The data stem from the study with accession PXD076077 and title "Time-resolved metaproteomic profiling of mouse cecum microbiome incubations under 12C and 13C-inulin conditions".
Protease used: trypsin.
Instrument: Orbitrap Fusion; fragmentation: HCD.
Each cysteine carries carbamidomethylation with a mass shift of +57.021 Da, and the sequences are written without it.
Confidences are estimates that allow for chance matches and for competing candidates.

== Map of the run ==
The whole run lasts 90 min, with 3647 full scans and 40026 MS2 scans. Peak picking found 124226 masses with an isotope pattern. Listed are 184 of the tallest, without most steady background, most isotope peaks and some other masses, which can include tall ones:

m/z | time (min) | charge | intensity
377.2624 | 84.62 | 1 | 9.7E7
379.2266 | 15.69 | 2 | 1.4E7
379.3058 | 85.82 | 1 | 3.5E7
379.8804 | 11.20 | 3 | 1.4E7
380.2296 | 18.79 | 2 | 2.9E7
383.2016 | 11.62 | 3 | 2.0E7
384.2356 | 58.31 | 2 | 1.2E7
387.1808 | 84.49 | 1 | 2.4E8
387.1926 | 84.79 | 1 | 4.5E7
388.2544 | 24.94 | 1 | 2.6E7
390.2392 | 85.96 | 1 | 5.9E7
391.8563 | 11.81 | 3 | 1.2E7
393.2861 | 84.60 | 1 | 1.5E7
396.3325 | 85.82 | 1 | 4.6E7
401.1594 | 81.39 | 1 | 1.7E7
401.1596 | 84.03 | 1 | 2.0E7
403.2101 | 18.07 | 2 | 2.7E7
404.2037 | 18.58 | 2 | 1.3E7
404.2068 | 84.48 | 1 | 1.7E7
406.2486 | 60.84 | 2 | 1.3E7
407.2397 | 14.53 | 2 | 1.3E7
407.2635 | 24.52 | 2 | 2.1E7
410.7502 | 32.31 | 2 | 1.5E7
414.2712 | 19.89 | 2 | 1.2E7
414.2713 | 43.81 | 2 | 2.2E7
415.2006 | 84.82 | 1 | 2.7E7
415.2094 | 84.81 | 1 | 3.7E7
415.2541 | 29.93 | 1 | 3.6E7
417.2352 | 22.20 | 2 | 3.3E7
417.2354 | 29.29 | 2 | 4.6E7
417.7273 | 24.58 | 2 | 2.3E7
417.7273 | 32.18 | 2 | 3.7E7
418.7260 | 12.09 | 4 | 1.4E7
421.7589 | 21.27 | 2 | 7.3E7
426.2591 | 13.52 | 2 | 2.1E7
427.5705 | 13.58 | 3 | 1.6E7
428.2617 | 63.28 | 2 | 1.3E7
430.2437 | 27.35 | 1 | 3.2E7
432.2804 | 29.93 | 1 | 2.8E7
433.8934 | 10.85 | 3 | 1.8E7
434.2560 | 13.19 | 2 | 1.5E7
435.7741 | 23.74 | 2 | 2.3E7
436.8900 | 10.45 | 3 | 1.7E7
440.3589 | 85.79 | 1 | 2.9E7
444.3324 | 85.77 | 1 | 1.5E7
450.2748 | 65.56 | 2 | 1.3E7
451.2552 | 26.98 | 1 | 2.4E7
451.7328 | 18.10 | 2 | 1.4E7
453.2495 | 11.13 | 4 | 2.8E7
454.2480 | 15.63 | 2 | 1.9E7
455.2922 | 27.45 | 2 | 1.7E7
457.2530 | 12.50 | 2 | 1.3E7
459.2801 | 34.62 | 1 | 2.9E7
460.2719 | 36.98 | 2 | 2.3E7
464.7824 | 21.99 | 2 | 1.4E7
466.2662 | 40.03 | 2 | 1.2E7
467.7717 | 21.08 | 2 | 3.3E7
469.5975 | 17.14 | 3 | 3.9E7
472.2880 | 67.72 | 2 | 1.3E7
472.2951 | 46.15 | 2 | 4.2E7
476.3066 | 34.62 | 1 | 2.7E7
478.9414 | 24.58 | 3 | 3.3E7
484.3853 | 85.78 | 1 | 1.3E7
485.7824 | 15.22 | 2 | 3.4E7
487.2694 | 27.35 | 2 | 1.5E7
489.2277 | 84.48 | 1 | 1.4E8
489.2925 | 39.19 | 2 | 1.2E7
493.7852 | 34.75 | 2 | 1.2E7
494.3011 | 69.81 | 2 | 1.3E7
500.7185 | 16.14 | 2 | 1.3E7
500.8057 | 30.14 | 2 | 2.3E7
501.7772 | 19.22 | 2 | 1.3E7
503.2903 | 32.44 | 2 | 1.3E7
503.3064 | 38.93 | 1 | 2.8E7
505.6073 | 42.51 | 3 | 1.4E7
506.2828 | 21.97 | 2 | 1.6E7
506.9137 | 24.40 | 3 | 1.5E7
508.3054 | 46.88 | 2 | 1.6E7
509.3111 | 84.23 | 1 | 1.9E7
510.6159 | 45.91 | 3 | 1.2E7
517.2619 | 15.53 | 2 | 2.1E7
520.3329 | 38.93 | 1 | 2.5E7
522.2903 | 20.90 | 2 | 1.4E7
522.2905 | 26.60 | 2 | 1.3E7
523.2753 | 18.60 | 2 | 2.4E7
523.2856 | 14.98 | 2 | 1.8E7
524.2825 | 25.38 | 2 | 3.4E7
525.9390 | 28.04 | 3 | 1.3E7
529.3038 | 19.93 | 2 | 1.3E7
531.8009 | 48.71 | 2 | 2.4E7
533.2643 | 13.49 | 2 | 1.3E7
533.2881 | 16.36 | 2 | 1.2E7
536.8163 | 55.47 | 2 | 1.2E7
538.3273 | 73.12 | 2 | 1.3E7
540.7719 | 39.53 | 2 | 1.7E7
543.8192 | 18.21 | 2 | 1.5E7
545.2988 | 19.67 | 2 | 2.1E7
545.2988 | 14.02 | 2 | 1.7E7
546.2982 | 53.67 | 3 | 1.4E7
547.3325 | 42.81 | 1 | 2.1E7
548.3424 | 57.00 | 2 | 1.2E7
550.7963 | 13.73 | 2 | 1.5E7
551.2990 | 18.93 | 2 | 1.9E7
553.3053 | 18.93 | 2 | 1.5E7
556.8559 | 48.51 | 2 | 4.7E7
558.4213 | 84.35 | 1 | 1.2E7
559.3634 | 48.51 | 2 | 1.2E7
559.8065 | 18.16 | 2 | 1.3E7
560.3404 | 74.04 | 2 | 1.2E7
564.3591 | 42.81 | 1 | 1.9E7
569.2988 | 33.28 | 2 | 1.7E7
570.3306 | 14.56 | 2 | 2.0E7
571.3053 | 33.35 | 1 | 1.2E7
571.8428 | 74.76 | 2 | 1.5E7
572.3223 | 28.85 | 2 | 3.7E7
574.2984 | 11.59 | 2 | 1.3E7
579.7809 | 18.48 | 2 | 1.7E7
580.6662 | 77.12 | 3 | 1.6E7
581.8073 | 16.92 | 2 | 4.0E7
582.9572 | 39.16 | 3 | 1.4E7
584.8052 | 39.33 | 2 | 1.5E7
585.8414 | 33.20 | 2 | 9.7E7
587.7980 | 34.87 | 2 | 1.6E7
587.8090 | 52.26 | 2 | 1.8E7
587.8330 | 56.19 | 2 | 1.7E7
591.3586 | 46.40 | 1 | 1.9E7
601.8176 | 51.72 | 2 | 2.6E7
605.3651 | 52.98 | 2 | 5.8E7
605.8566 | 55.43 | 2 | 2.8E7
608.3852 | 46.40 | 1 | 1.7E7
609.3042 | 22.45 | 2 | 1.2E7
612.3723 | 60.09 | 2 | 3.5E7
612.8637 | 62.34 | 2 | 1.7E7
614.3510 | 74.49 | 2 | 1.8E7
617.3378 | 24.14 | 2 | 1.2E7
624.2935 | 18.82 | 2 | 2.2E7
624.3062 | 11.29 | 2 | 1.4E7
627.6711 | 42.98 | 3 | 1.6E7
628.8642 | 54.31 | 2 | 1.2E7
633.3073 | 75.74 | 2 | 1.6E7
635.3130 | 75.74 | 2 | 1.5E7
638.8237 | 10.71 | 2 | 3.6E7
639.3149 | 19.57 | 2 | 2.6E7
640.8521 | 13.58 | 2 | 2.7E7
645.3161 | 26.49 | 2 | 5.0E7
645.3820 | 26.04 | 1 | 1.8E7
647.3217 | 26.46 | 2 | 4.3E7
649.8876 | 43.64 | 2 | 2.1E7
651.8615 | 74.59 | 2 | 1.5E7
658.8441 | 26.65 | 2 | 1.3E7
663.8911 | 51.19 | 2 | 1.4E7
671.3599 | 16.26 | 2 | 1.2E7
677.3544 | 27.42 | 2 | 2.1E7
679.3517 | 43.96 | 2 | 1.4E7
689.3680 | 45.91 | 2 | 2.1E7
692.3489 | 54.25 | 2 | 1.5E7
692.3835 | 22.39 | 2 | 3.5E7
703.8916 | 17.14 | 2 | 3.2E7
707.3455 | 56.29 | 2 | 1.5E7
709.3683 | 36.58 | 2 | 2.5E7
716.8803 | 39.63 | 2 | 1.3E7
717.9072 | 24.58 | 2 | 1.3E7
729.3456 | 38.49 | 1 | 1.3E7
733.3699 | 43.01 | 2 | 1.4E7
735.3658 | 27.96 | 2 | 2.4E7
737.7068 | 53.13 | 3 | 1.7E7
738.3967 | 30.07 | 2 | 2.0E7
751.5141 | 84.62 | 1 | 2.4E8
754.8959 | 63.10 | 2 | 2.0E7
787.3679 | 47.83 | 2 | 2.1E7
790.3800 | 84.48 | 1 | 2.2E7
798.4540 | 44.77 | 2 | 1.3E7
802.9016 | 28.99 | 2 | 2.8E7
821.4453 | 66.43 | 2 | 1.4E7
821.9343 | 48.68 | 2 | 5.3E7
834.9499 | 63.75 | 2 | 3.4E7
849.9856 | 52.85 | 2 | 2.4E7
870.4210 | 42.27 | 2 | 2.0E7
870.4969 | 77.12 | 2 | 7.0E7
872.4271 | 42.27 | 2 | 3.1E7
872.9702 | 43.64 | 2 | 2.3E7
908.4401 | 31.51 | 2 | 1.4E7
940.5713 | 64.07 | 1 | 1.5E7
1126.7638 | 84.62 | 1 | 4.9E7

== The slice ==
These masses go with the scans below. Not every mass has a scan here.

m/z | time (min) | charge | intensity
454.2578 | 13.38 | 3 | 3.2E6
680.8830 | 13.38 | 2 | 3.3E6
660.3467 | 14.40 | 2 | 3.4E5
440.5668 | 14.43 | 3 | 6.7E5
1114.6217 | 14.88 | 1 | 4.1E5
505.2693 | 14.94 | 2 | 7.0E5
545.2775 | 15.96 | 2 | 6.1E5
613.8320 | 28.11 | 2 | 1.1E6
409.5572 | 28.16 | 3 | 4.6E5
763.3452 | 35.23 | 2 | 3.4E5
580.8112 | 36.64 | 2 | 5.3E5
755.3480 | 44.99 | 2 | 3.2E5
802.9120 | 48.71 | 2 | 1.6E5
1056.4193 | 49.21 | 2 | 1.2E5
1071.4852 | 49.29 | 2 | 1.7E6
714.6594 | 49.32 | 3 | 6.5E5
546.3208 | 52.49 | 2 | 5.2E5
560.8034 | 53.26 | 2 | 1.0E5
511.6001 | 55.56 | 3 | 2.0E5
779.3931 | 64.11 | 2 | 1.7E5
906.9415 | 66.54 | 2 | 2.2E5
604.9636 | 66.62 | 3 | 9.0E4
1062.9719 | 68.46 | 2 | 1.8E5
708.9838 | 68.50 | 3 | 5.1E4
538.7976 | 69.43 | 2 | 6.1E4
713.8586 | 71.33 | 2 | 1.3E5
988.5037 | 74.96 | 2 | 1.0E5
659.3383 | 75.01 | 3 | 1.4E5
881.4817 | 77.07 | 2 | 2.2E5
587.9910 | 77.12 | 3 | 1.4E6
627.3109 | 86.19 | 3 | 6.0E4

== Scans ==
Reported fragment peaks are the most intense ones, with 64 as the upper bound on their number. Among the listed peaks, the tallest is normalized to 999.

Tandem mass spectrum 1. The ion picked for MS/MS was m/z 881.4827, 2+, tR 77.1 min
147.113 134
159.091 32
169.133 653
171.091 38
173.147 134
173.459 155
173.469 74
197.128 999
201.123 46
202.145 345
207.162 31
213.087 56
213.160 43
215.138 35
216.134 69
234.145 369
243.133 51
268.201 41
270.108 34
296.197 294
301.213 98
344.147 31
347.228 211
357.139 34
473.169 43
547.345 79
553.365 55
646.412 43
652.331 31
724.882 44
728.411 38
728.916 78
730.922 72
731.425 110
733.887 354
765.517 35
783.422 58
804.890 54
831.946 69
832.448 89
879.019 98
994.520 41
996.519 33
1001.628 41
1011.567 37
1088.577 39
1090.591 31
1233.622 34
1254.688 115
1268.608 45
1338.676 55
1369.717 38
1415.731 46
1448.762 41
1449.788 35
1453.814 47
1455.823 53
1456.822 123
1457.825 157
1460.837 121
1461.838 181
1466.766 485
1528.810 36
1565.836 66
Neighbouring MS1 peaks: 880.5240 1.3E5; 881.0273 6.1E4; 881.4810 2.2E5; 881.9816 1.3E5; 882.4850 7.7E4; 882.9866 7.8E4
Rank 1: VPVPDGSVTELVSILSK plus a sodium ion in place of a proton (+21.982 Da), site not determined
Certainty: 90%
Assignments:
ion	m/z
y1	147.113
y2	234.145
y3	347.228
y5	547.345
y6	646.412
y9	1011.567
y12	1254.688
y13	1369.717
y14	1466.766
y14 2+	733.887
y15	1565.836
y15 2+	783.422
y16 2+	831.946
b2	197.128
b3	296.197
b7	652.331
b14	1415.731
b15	1528.810
y2-H2O	216.134
y14-H2O	1448.762
y14-H2O 2+	724.882
a2	169.133
a3	268.201
internal VT	201.123
internal PD	213.087
internal LV	213.160
internal PDG	270.108
internal PDGS	357.139
y16 2+ M+1	832.448

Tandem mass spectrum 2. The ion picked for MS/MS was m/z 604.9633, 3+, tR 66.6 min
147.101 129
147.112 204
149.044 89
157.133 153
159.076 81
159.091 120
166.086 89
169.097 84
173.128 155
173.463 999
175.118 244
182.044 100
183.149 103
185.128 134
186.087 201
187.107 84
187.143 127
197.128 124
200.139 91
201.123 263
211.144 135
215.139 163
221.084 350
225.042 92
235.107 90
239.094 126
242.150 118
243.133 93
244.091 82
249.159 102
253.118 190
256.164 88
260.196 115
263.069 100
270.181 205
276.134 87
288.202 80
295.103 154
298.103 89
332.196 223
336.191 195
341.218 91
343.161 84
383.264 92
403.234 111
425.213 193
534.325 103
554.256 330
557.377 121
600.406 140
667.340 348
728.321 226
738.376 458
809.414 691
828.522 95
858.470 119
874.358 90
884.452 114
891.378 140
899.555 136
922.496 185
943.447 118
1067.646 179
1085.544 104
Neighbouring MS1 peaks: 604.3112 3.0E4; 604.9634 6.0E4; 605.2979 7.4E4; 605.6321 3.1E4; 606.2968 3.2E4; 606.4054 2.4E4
Rank 1: ANEAAAEAYIAALEYSR
Certainty: 99%
Assignments:
ion	m/z
y1	175.118
y3	425.213
y4	554.256
y5	667.340
y6	738.376
y7	809.414
y8	922.496
b2	186.087
b8	728.321
b9	891.378
b3-NH3	298.103
b9-NH3	874.358
internal IAA	256.164
internal EAAA	343.161
Probable co-eluting peptide: M[+15.9949]GGALSNTPAADLGAIVIK [z=3] - y1 147.112, y2 260.196, y6 600.406, y8 828.522, y9 899.555, y11 1067.646

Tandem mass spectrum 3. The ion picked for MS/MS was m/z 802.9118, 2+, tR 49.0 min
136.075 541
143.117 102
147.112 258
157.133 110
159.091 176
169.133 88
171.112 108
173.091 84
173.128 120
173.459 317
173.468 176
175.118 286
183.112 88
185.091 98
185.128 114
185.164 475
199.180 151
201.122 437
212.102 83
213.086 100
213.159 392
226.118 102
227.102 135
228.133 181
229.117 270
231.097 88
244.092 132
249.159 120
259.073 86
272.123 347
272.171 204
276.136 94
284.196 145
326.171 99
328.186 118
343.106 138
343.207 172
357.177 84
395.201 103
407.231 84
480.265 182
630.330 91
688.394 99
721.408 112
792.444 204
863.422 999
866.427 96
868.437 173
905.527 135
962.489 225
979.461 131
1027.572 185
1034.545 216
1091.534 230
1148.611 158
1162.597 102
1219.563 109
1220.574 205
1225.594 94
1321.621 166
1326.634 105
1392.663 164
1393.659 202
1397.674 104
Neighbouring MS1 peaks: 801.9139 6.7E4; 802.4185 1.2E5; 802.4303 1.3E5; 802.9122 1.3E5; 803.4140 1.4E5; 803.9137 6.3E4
Rank 1: VLATEEVPEIEGYR
Certainty: 99%
Assignments:
ion	m/z
y1	175.118
y3	395.201
y7	863.422
y8	962.489
y9	1091.534
y10	1220.574
y11	1321.621
y12	1392.663
b2	213.159
b3	284.196
a2	185.164
internal EVP	326.171
immonium Y	136.075
y12 M+1	1393.659
Probable co-eluting peptide: DIVQNEIAQIHAPR [z=2] - b2 229.117, y2 272.171, b3 328.186, y3 343.207, y4 480.265, y6 721.408, y7 792.444, y8 905.527, y10 1148.611

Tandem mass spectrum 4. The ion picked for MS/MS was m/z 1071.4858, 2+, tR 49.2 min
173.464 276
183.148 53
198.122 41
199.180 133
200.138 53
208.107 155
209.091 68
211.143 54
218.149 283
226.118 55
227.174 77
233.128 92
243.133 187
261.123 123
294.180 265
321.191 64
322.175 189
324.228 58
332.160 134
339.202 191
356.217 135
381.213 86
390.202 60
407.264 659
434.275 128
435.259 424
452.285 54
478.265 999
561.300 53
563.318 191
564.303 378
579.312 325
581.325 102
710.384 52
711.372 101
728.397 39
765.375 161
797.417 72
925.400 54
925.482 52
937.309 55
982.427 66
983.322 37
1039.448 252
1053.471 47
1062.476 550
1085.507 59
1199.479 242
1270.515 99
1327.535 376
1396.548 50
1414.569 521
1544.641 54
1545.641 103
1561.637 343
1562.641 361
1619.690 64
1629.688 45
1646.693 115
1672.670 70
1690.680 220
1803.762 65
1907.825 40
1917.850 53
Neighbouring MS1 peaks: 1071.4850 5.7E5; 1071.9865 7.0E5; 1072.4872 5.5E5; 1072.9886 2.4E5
Rank 1: QPLLEFSGACGGCGETPYAK
Certainty: 99%
Assignments:
ion	m/z
y2	218.149
y3	381.213
y4	478.265
y5	579.312
y7	765.375
y8	925.400
y9	982.427
y10	1039.448
y11	1199.479
y12	1270.515
y13	1327.535
y14	1414.569
y15	1561.637
y16	1690.680
y17	1803.762
b2	226.118
b3	339.202
b4	452.285
b5	581.325
b6	728.397
y2-H2O	200.138
y5-H2O	561.300
y14-H2O	1396.548
y16-H2O	1672.670
b2-H2O	208.107
b2-NH3	209.091
b3-H2O	321.191
b3-NH3	322.175
b4-H2O	434.275
b4-NH3	435.259
b5-H2O	563.318
b5-NH3	564.303
b6-H2O	710.384
b6-NH3	711.372
b7-H2O	797.417
b9-H2O	925.482
b10-H2O	1085.507
b15-H2O	1545.641
b16-H2O	1646.693
a2	198.122
precursor-H2O 2+	1062.476
internal PL-CO	183.148
internal LL-CO	199.180
internal PL	211.143
internal LL	227.174
internal PY-CO	233.128
internal LE	243.133
internal PY	261.123
internal PLL	324.228
internal PYA	332.160
internal LLE	356.217
internal LEF	390.202
y15 M+1	1562.641

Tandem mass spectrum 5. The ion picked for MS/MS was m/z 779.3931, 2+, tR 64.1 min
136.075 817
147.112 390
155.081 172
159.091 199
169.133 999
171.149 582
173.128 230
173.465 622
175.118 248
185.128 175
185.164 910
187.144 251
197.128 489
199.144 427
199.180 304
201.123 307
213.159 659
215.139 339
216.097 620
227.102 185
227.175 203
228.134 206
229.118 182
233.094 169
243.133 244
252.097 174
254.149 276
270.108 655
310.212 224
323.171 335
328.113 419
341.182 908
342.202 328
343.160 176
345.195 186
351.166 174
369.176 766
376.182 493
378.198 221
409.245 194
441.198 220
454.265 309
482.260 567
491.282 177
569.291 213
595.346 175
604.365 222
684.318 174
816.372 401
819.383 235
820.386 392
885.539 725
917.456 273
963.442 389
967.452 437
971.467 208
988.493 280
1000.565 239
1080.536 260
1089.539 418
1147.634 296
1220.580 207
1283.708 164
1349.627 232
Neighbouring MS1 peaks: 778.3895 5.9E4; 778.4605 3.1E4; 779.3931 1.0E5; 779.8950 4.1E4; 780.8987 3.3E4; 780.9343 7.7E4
Rank 1: DGPVIIFPDDLKDN
Certainty: 70%
Also possible: DGPVIIFPDDIKDN (confidence 20%)
Leucine and isoleucine cannot be told apart here.
Assignments under the best match:
ion	m/z
y3	376.182
y7	816.372
y8	963.442
b3	270.108
b4	369.176
b5	482.260
b6	595.346
b3-H2O	252.097
b4-H2O	351.166
a4	341.182
a5	454.265

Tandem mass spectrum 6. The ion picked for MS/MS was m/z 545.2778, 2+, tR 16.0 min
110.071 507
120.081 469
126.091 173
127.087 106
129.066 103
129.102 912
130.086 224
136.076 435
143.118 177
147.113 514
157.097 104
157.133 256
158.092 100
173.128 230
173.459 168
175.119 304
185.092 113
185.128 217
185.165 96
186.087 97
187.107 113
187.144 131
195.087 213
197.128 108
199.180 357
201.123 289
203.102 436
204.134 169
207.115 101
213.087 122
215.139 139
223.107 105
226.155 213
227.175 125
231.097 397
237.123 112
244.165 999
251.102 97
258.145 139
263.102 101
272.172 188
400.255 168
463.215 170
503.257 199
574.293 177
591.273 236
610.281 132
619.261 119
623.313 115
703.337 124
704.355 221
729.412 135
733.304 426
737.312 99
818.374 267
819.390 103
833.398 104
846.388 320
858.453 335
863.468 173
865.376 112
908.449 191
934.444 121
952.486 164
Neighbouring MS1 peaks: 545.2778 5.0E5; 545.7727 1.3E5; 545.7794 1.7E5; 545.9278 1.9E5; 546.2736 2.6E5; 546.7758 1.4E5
Rank 1: HGFYNNIPK
Certainty: 99%
Assignments:
ion	m/z
y1	147.113
y2	244.165
y8	952.486
b2	195.087
b5	619.261
b6	733.304
b7	846.388
y1-H2O	129.102
y1-NH3	130.086
y2-H2O	226.155
b8-H2O 2+	463.215
immonium H	110.071
immonium F	120.081
immonium Y	136.076
Probable co-eluting peptide: GVTELSAEER [z=2] - b2 157.097, y1 175.119, b3 258.145, y5 591.273, y6 704.355, y7 833.398, y8 934.444

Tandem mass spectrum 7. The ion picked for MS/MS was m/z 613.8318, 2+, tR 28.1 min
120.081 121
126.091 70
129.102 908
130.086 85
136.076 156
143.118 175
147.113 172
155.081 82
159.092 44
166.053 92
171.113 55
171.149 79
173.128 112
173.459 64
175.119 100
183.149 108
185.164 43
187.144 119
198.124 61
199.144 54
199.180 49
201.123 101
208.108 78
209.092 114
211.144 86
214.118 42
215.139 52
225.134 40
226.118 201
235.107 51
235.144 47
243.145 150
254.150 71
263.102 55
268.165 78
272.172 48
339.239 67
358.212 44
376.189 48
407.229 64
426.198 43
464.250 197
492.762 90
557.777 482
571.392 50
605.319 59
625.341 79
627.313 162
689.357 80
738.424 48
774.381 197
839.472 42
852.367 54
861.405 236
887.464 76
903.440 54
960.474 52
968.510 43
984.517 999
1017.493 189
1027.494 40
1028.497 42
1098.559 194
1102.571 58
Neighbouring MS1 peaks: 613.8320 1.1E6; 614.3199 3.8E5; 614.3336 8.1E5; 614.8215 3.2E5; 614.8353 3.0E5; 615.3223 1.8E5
Rank 1: KNPLFYGPYK
Certainty: 99%
Assignments:
ion	m/z
y1	147.113
y3	407.229
y4	464.250
y5	627.313
y6	774.381
y7	887.464
y8	984.517
y8 2+	492.762
y9	1098.559
b2	243.145
y1-H2O	129.102
y1-NH3	130.086
b2-H2O	225.134
b2-NH3	226.118
precursor-NH3 2+	605.319
internal PLF	358.212
immonium F	120.081
immonium Y	136.076

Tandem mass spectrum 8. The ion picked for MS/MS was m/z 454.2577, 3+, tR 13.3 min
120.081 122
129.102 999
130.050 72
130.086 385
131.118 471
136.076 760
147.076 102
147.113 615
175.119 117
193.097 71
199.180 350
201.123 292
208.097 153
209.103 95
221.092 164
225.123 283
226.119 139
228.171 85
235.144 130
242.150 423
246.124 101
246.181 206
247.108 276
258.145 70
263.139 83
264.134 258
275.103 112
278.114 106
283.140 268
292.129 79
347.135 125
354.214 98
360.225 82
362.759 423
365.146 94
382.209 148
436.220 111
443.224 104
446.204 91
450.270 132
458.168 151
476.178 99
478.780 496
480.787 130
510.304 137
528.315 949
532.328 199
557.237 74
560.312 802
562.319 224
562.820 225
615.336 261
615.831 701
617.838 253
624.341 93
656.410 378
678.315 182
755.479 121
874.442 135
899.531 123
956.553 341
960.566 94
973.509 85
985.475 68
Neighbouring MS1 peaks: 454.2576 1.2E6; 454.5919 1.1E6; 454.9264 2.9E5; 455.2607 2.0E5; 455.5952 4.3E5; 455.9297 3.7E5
Rank 1: IQYGGSVKPANVK
Certainty: 99%
Assignments:
ion	m/z
y1	147.113
y2	246.181
y3	360.225
y5	528.315
y6	656.410
y7	755.479
y9	899.531
y9 2+	450.270
y10	956.553
y10 2+	478.780
y11 2+	560.312
y12 2+	624.341
b2	242.150
y1-H2O	129.102
y1-NH3	130.086
y2-H2O	228.171
y12-H2O 2+	615.336
y12-NH3 2+	615.831
b2-NH3	225.123
internal YG-CO	193.097
internal YG	221.092
internal QY-CO	264.134
internal YGG	278.114
internal PAN	283.140
internal QY	292.129
internal YGGS	365.146
internal PANV	382.209
immonium Y	136.076

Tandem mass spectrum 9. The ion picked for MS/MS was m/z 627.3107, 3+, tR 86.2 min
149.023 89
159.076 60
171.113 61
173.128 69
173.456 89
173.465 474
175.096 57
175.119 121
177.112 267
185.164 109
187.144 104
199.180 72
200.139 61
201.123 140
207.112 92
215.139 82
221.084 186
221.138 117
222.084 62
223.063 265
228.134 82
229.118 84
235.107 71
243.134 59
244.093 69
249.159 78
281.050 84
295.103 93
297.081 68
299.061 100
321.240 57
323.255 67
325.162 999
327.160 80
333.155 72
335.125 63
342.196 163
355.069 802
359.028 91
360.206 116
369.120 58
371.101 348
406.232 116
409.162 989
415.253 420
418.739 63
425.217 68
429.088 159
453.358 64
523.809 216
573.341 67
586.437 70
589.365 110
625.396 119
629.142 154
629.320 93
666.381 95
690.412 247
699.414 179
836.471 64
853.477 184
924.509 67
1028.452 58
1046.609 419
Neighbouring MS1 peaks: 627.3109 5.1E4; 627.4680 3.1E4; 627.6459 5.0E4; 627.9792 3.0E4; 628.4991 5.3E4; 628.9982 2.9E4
Rank 1: EHGLEFDQAYTSLLTR
Certainty: 90%
Assignments:
ion	m/z
y1	175.119
y5	589.365
y6	690.412
y7	853.477
y8	924.509

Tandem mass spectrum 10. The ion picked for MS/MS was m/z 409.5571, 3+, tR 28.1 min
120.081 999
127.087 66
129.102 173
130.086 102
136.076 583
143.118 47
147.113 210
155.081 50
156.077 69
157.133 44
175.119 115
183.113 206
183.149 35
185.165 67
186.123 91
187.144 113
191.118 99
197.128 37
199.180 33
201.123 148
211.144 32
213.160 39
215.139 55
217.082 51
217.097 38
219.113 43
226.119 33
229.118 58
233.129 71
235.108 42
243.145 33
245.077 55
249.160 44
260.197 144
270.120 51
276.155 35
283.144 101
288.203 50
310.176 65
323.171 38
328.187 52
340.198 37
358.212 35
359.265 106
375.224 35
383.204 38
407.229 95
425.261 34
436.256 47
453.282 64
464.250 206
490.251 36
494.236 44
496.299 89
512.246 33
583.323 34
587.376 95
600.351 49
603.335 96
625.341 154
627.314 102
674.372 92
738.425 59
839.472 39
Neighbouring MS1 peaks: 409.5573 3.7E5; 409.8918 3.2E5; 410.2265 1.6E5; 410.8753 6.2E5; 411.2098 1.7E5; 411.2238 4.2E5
Same neutral mass as scan 7, at another charge and at about the same time. Shared peaks include that scan's b2, y1, y3, y4 and y5.
Rank 1: KNPLFYGPYK
Certainty: 99%
Assignments:
ion	m/z
y1	147.113
y2	310.176
y3	407.229
y4	464.250
y5	627.314
b2	243.145
b3	340.198
b4	453.282
b5	600.351
y1-H2O	129.102
y1-NH3	130.086
b2-NH3	226.119
b3-NH3	323.171
b4-NH3	436.256
b5-NH3	583.323
internal GP-CO	127.087
internal GP	155.081
internal PL-CO	183.149
internal PL	211.144
internal PLF	358.212
immonium F	120.081
immonium Y	136.076

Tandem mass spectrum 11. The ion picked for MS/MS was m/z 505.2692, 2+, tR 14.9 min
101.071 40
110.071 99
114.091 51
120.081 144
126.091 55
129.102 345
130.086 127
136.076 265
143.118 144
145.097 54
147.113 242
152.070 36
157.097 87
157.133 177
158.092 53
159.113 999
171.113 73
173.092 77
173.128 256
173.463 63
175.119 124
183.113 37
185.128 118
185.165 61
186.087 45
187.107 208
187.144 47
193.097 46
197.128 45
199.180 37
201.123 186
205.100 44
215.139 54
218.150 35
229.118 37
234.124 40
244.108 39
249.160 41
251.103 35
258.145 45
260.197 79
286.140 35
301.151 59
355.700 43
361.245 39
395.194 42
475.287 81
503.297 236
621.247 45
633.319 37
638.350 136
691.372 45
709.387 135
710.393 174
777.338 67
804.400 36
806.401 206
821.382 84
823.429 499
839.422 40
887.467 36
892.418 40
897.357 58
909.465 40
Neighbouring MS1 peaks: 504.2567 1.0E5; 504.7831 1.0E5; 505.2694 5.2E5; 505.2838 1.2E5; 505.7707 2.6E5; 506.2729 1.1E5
Rank 1: SVNAYNTLK
Certainty: 99%
Assignments:
ion	m/z
y1	147.113
y2	260.197
y3	361.245
y4	475.287
y5	638.350
y6	709.387
y7	823.429
b2	187.107
b3	301.151
y1-H2O	129.102
y1-NH3	130.086
y6-H2O	691.372
y7-NH3	806.401
a2	159.113
internal NA-CO	158.092
internal NA	186.087
internal TL-CO	187.144
internal TL-H2O	197.128
internal TL	215.139
immonium Y	136.076

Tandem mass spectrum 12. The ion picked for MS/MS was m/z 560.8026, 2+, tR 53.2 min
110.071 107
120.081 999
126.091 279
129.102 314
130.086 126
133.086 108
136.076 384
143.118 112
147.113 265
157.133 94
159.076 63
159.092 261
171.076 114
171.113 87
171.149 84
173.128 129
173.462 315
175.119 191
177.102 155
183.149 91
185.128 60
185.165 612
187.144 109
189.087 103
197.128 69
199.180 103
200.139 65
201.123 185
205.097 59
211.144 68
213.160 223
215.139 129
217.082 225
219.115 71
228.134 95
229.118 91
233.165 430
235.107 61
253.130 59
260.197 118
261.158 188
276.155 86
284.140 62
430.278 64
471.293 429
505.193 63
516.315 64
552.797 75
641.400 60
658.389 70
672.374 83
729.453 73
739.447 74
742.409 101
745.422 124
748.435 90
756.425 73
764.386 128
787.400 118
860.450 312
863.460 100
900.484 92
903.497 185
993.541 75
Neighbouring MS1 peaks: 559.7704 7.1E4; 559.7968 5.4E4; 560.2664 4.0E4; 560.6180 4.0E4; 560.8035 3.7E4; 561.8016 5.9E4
Rank 1: LFDSVEAALR
Certainty: 99%
Assignments:
ion	m/z
y1	175.119
y4	430.278
y6	658.389
y7	745.422
y8	860.450
b2	261.158
a2	233.165
immonium F	120.081

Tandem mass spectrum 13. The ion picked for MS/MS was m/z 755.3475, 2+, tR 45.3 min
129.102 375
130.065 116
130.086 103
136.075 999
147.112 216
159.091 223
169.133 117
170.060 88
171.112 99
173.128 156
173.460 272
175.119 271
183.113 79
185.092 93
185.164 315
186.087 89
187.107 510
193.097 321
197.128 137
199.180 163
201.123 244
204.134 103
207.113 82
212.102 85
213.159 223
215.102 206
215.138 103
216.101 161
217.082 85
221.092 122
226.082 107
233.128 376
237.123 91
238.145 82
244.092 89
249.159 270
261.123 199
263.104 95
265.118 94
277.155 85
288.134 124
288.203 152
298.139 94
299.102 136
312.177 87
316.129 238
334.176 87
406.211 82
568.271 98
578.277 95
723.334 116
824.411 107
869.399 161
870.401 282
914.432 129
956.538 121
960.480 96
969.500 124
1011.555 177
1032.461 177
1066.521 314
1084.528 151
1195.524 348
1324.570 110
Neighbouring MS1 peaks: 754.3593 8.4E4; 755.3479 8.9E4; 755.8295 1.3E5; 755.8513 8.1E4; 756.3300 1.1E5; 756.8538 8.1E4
Rank 1: DVNDPVFSTEAMGK
Certainty: 99%
Assignments:
ion	m/z
y1	147.112
y2	204.134
y4	406.211
y7	723.334
y8	870.401
y10	1066.521
b2	215.102
y1-H2O	129.102
y1-NH3	130.086
a2	187.107
Probable co-eluting peptide: WEYYDSVYTER [z=2] - y1 175.119, b2 316.129, y4 568.271, y7 869.399, y8 1032.461, y9 1195.524, y10 1324.570

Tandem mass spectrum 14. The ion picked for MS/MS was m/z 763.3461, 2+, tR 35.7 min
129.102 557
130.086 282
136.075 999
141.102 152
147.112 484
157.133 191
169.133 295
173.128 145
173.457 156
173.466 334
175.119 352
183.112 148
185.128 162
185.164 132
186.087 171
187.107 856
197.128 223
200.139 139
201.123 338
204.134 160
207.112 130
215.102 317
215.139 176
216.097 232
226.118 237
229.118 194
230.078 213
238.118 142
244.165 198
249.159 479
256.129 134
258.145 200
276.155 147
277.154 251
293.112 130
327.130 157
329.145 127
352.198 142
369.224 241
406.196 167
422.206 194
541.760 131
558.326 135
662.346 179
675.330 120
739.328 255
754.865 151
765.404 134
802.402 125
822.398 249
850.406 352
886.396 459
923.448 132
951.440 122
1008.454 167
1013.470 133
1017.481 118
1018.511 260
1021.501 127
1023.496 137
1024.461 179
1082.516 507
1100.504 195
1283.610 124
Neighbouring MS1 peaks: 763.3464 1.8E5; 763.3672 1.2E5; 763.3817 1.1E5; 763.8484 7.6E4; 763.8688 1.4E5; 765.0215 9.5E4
Against scan 13, the neutral mass is about 16.00 Da heavier. The peaks in common include that scan's b2, y1 and y2. Shifted by that mass: that scan's y4 to 422.206, y7 to 739.328, y8 to 886.396, y10 to 1082.516.
Rank 1: DVNDPVFSTEAM[+15.9949]GK
Certainty: 99%
Assignments:
ion	m/z
y1	147.112
y2	204.134
y4	422.206
y7	739.328
y8	886.396
y10	1082.516
y10 2+	541.760
b2	215.102
b3	329.145
y1-H2O	129.102
y1-NH3	130.086
y7-CH4SO	675.330
y8-CH4SO	822.398
a2	187.107
internal NDP	327.130

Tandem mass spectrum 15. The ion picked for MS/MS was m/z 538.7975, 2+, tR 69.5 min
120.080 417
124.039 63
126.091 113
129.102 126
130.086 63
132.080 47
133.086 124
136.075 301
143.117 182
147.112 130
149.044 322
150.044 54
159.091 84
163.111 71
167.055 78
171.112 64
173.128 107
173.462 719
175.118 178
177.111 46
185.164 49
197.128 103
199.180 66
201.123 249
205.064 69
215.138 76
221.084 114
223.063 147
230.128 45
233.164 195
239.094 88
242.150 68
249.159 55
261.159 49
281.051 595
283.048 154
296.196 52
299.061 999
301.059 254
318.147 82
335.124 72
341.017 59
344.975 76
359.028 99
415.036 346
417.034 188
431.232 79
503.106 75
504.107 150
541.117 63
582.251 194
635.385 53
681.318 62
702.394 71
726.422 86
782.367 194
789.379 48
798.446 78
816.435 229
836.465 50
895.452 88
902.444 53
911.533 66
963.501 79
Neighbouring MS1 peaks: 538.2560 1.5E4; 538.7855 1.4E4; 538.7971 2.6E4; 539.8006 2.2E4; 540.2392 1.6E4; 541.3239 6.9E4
Rank 1: IFNWDILR
Certainty: 85%
Also possible: something else (confidence 15%)
Assignments:
ion	m/z
y1	175.118
y5	702.394
y6	816.435
y7	963.501
b2	261.159
a2	233.164
immonium F	120.080
immonium W	159.091

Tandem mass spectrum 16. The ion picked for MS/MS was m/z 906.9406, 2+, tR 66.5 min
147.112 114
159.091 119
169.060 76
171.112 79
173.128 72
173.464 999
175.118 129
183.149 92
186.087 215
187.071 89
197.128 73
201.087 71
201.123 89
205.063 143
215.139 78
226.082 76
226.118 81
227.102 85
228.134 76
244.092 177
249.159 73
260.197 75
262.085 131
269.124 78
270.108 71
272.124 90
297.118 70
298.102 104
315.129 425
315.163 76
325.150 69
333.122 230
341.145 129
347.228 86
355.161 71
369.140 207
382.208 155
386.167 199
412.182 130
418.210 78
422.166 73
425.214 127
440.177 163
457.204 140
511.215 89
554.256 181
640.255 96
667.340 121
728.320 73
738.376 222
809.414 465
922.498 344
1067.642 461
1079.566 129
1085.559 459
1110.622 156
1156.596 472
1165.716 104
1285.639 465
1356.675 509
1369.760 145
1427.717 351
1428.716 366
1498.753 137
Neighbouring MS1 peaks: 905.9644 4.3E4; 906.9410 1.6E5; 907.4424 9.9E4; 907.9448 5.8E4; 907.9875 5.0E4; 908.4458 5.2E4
Same neutral mass as scan 2, at another charge and at about the same time. Shared peaks include that scan's b8, y1, y3, y4, y5, y6, y7 and y8.
Rank 1: ANEAAAEAYIAALEYSR
Certainty: 98%
Assignments:
ion	m/z
y1	175.118
y3	425.214
y4	554.256
y5	667.340
y6	738.376
y7	809.414
y8	922.498
y9	1085.559
y10	1156.596
y11	1285.639
y12	1356.675
y13	1427.717
y14	1498.753
b2	186.087
b3	315.129
b4	386.167
b5	457.204
b8	728.320
b2-NH3	169.060
b3-H2O	297.118
b3-NH3	298.102
b4-NH3	369.140
b5-NH3	440.177
b6-NH3	511.215
b7-NH3	640.255
internal EA	201.087
internal NE-H2O	226.082
internal NE	244.092
internal EAA	272.124
y13 M+1	1428.716

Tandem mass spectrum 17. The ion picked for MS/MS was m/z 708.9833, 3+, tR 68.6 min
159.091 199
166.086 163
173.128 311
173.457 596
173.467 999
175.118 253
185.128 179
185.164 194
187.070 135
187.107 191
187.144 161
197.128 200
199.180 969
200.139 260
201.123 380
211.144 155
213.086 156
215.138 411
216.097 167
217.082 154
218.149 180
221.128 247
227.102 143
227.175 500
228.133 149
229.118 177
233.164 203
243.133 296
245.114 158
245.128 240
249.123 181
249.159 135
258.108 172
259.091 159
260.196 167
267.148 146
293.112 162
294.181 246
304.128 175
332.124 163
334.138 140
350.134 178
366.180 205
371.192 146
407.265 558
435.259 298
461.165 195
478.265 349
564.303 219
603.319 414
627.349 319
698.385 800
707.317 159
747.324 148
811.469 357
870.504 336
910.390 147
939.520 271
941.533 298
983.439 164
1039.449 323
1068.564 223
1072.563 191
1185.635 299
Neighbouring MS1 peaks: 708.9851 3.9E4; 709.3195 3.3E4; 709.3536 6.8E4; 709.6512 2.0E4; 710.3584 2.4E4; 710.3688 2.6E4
Compared with scan 4, the neutral mass is about 17.03 Da lighter. Recurring here: scan 4's y2, y4 and y10. Moved by the same mass: scan 4's b4 to 435.259, b5 to 564.303.
Rank 1: [-17.0265]-QPLLEFSGACGGCGETPYAK
Certainty: 90%
Assignments:
ion	m/z
y2	218.149
y4	478.265
y10	1039.449
b4	435.259
b5	564.303
y2-H2O	200.139
y2-NH3	201.123
a3	294.181
a4	407.265

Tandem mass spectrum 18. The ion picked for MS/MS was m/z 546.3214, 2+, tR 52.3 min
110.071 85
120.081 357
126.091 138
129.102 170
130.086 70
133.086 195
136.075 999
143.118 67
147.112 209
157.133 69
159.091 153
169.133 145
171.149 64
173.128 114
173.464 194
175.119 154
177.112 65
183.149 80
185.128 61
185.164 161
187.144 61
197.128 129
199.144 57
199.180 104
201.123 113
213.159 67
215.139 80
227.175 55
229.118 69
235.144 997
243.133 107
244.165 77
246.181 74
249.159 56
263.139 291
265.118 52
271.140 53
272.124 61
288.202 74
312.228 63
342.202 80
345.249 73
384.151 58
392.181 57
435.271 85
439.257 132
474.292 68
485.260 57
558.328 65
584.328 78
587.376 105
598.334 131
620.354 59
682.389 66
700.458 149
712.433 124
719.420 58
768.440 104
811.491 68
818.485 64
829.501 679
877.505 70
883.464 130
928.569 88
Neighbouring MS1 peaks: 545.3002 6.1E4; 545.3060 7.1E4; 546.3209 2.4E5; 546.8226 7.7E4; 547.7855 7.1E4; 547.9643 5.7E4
Rank 1: YVEILDIVK
Certainty: 99%
Assignments:
ion	m/z
y1	147.112
y2	246.181
y4	474.292
y5	587.376
y6	700.458
y7	829.501
y8	928.569
b2	263.139
b3	392.181
y1-H2O	129.102
y1-NH3	130.086
y7-H2O	811.491
a2	235.144
internal IV-CO	185.164
internal IL-CO	199.180
internal VE-CO	201.123
internal IV	213.159
internal EI-CO	215.139
internal IL	227.175
internal VE	229.118
internal EI	243.133
internal VEI	342.202
immonium Y	136.075

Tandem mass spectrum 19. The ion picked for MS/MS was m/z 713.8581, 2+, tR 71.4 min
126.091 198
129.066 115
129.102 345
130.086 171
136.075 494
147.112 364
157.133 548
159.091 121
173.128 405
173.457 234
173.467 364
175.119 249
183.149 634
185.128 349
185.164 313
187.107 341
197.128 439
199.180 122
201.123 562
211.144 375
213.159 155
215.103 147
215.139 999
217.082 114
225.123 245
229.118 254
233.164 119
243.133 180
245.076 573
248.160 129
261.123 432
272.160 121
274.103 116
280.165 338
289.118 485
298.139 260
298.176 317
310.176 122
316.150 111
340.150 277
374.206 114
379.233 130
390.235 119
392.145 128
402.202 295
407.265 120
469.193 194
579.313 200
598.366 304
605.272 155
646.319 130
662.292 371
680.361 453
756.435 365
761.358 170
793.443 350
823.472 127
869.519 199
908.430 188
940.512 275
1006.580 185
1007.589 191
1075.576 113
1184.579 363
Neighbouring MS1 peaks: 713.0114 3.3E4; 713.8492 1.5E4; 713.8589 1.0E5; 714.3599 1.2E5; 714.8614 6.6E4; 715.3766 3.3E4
Rank 1: EIDEFLTGDFIK
Certainty: 99%
Assignments:
ion	m/z
y1	147.112
y3	407.265
y5	579.313
y6	680.361
y7	793.443
y8	940.512
y10	1184.579
b2	243.133
y1-H2O	129.102
y1-NH3	130.086
y3-NH3	390.235
b2-H2O	225.123
b3-H2O	340.150
b4-H2O	469.193
a2	215.139
internal LTG	272.160
internal TGD	274.103
internal DEF	392.145

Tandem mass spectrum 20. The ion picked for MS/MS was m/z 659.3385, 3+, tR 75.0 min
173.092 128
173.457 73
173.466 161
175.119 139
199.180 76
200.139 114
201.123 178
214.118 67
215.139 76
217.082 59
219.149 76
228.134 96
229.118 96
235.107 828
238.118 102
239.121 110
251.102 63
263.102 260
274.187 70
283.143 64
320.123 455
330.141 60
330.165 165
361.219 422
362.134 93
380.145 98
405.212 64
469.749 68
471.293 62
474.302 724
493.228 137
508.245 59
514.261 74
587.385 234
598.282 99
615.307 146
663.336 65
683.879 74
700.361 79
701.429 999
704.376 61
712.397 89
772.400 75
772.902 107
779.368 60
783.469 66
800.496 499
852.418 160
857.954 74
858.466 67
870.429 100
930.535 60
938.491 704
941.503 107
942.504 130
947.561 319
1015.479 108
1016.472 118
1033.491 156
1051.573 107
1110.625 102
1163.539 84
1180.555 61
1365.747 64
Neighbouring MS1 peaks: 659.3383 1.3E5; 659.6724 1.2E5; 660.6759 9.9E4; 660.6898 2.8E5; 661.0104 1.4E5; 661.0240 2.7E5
Rank 1: DFGIYSELLPHDLSIEK
Certainty: 90%
Assignments:
ion	m/z
y6	704.376
y8	938.491
y8 2+	469.749
y9	1051.573
y13 2+	772.400
b2	263.102
b3	320.123
a2	235.107
internal SEL	330.165
internal YSE-H2O	362.134
internal YSE	380.145
internal IYSE	493.228
y13 2+ M+1	772.902

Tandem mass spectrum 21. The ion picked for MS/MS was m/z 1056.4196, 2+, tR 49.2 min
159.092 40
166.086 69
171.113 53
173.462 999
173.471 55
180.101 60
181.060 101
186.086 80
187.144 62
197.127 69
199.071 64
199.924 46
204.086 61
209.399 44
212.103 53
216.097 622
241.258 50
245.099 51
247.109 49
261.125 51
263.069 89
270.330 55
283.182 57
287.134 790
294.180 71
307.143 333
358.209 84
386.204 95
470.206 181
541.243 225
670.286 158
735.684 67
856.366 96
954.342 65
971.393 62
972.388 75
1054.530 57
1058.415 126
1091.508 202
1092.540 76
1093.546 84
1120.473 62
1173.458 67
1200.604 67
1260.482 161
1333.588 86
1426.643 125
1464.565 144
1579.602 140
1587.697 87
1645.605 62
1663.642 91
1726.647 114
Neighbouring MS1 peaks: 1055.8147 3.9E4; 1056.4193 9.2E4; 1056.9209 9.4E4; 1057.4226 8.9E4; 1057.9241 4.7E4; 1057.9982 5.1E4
Rank 1: SQAVM[+15.9949]DGFSDSDWEAYCK
Certainty: 99%
Assignments:
ion	m/z
y2	307.143
y3	470.206
y4	541.243
y5	670.286
y6	856.366
y7	971.393
y8	1058.415
y9	1173.458
y10	1260.482
y12	1464.565
y13	1579.602
y14	1726.647
b2	216.097
b3	287.134
b4	386.204
b2-NH3	199.071
a4	358.209
internal AV	171.113
internal VM[+15.9949]	247.109
internal M[+15.9949]D	263.069
immonium W	159.092
y7 M+1	972.388

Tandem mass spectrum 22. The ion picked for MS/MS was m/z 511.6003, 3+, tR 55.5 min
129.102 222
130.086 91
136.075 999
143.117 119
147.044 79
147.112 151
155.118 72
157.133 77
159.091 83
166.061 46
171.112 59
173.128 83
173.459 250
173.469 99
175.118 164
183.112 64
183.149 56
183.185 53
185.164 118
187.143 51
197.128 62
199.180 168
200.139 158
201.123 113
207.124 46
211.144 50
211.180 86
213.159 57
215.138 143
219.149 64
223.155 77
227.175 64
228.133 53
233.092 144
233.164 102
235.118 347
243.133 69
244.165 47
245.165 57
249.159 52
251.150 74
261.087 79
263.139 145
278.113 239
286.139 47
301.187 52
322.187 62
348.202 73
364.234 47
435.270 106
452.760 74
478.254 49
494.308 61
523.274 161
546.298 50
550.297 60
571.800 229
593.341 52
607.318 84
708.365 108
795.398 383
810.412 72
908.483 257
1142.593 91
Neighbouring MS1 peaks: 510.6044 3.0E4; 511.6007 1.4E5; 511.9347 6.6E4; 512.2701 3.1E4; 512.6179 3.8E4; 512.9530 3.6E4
Rank 1: YNIPHISTGDIFR
Certainty: 99%
Assignments:
ion	m/z
y1	175.118
y2	322.187
y3	435.270
y4	550.297
y5	607.318
y6	708.365
y7	795.398
y8	908.483
y9 2+	523.274
y10	1142.593
y10 2+	571.800
b2	278.113
b2-NH3	261.087
internal IS-CO	173.128
internal IS-H2O	183.112
internal IP-CO	183.149
internal NI-CO	200.139
internal IS	201.123
internal PH-CO	207.124
internal IP	211.144
internal HI-CO	223.155
internal NI	228.133
internal PH	235.118
internal HI	251.150
internal GDI	286.139
internal IPH	348.202
immonium Y	136.075

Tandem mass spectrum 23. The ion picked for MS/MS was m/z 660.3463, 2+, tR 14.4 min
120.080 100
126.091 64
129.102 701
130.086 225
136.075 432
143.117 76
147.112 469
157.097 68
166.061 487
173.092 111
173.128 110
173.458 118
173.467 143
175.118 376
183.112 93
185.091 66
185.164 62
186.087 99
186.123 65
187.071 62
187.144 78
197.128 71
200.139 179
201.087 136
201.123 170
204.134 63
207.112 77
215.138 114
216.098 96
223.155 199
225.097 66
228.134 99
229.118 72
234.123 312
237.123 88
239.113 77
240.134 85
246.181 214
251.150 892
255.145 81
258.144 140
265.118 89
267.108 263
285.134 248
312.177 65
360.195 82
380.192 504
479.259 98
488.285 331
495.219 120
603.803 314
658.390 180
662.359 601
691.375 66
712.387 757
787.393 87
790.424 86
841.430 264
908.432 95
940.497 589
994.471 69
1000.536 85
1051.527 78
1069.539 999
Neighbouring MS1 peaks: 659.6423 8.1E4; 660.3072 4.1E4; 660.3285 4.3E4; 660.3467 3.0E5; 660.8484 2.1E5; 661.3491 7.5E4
Rank 1: IHEVEPGHFVR
Certainty: 99%
Assignments:
ion	m/z
y1	175.118
y6	712.387
y7	841.430
y8	940.497
y9	1069.539
y10 2+	603.803
b2	251.150
b3	380.192
b4	479.259
y9-H2O	1051.527
a2	223.155
internal HEVE	495.219
immonium F	120.080

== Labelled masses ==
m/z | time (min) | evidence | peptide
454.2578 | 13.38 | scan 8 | IQYGGSVKPANVK
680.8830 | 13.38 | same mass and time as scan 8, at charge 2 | IQYGGSVKPANVK
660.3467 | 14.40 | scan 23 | IHEVEPGHFVR
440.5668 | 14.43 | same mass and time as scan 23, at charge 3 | IHEVEPGHFVR
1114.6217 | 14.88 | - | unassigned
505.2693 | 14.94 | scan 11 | SVNAYNTLK
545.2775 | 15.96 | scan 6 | HGFYNNIPK
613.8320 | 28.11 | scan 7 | KNPLFYGPYK
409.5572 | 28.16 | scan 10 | KNPLFYGPYK
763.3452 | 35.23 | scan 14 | DVNDPVFSTEAM[+15.9949]GK
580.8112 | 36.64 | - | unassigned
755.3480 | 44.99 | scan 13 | DVNDPVFSTEAMGK
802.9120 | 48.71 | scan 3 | VLATEEVPEIEGYR
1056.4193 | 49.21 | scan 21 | SQAVM[+15.9949]DGFSDSDWEAYCK
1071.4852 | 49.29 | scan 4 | QPLLEFSGACGGCGETPYAK
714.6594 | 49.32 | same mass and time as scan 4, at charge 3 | QPLLEFSGACGGCGETPYAK
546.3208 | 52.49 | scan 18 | YVEILDIVK
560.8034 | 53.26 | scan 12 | LFDSVEAALR
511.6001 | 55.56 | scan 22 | YNIPHISTGDIFR
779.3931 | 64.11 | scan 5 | DGPVIIFPDDLKDN (I or L uncertain)
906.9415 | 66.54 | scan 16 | ANEAAAEAYIAALEYSR
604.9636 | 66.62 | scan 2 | ANEAAAEAYIAALEYSR
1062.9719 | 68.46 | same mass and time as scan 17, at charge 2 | [-17.0265]-QPLLEFSGACGGCGETPYAK
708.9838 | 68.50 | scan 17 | [-17.0265]-QPLLEFSGACGGCGETPYAK
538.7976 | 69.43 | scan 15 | IFNWDILR
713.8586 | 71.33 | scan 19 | EIDEFLTGDFIK
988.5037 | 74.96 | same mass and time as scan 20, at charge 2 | DFGIYSELLPHDLSIEK
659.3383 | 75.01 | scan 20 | DFGIYSELLPHDLSIEK
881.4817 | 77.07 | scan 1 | VPVPDGSVTELVSILSK plus a sodium ion in place of a proton (+21.982 Da), site not determined
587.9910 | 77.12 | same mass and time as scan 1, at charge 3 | VPVPDGSVTELVSILSK with a sodium ion in place of a proton (+21.982 Da) (unlocalised)
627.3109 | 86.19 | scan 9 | EHGLEFDQAYTSLLTR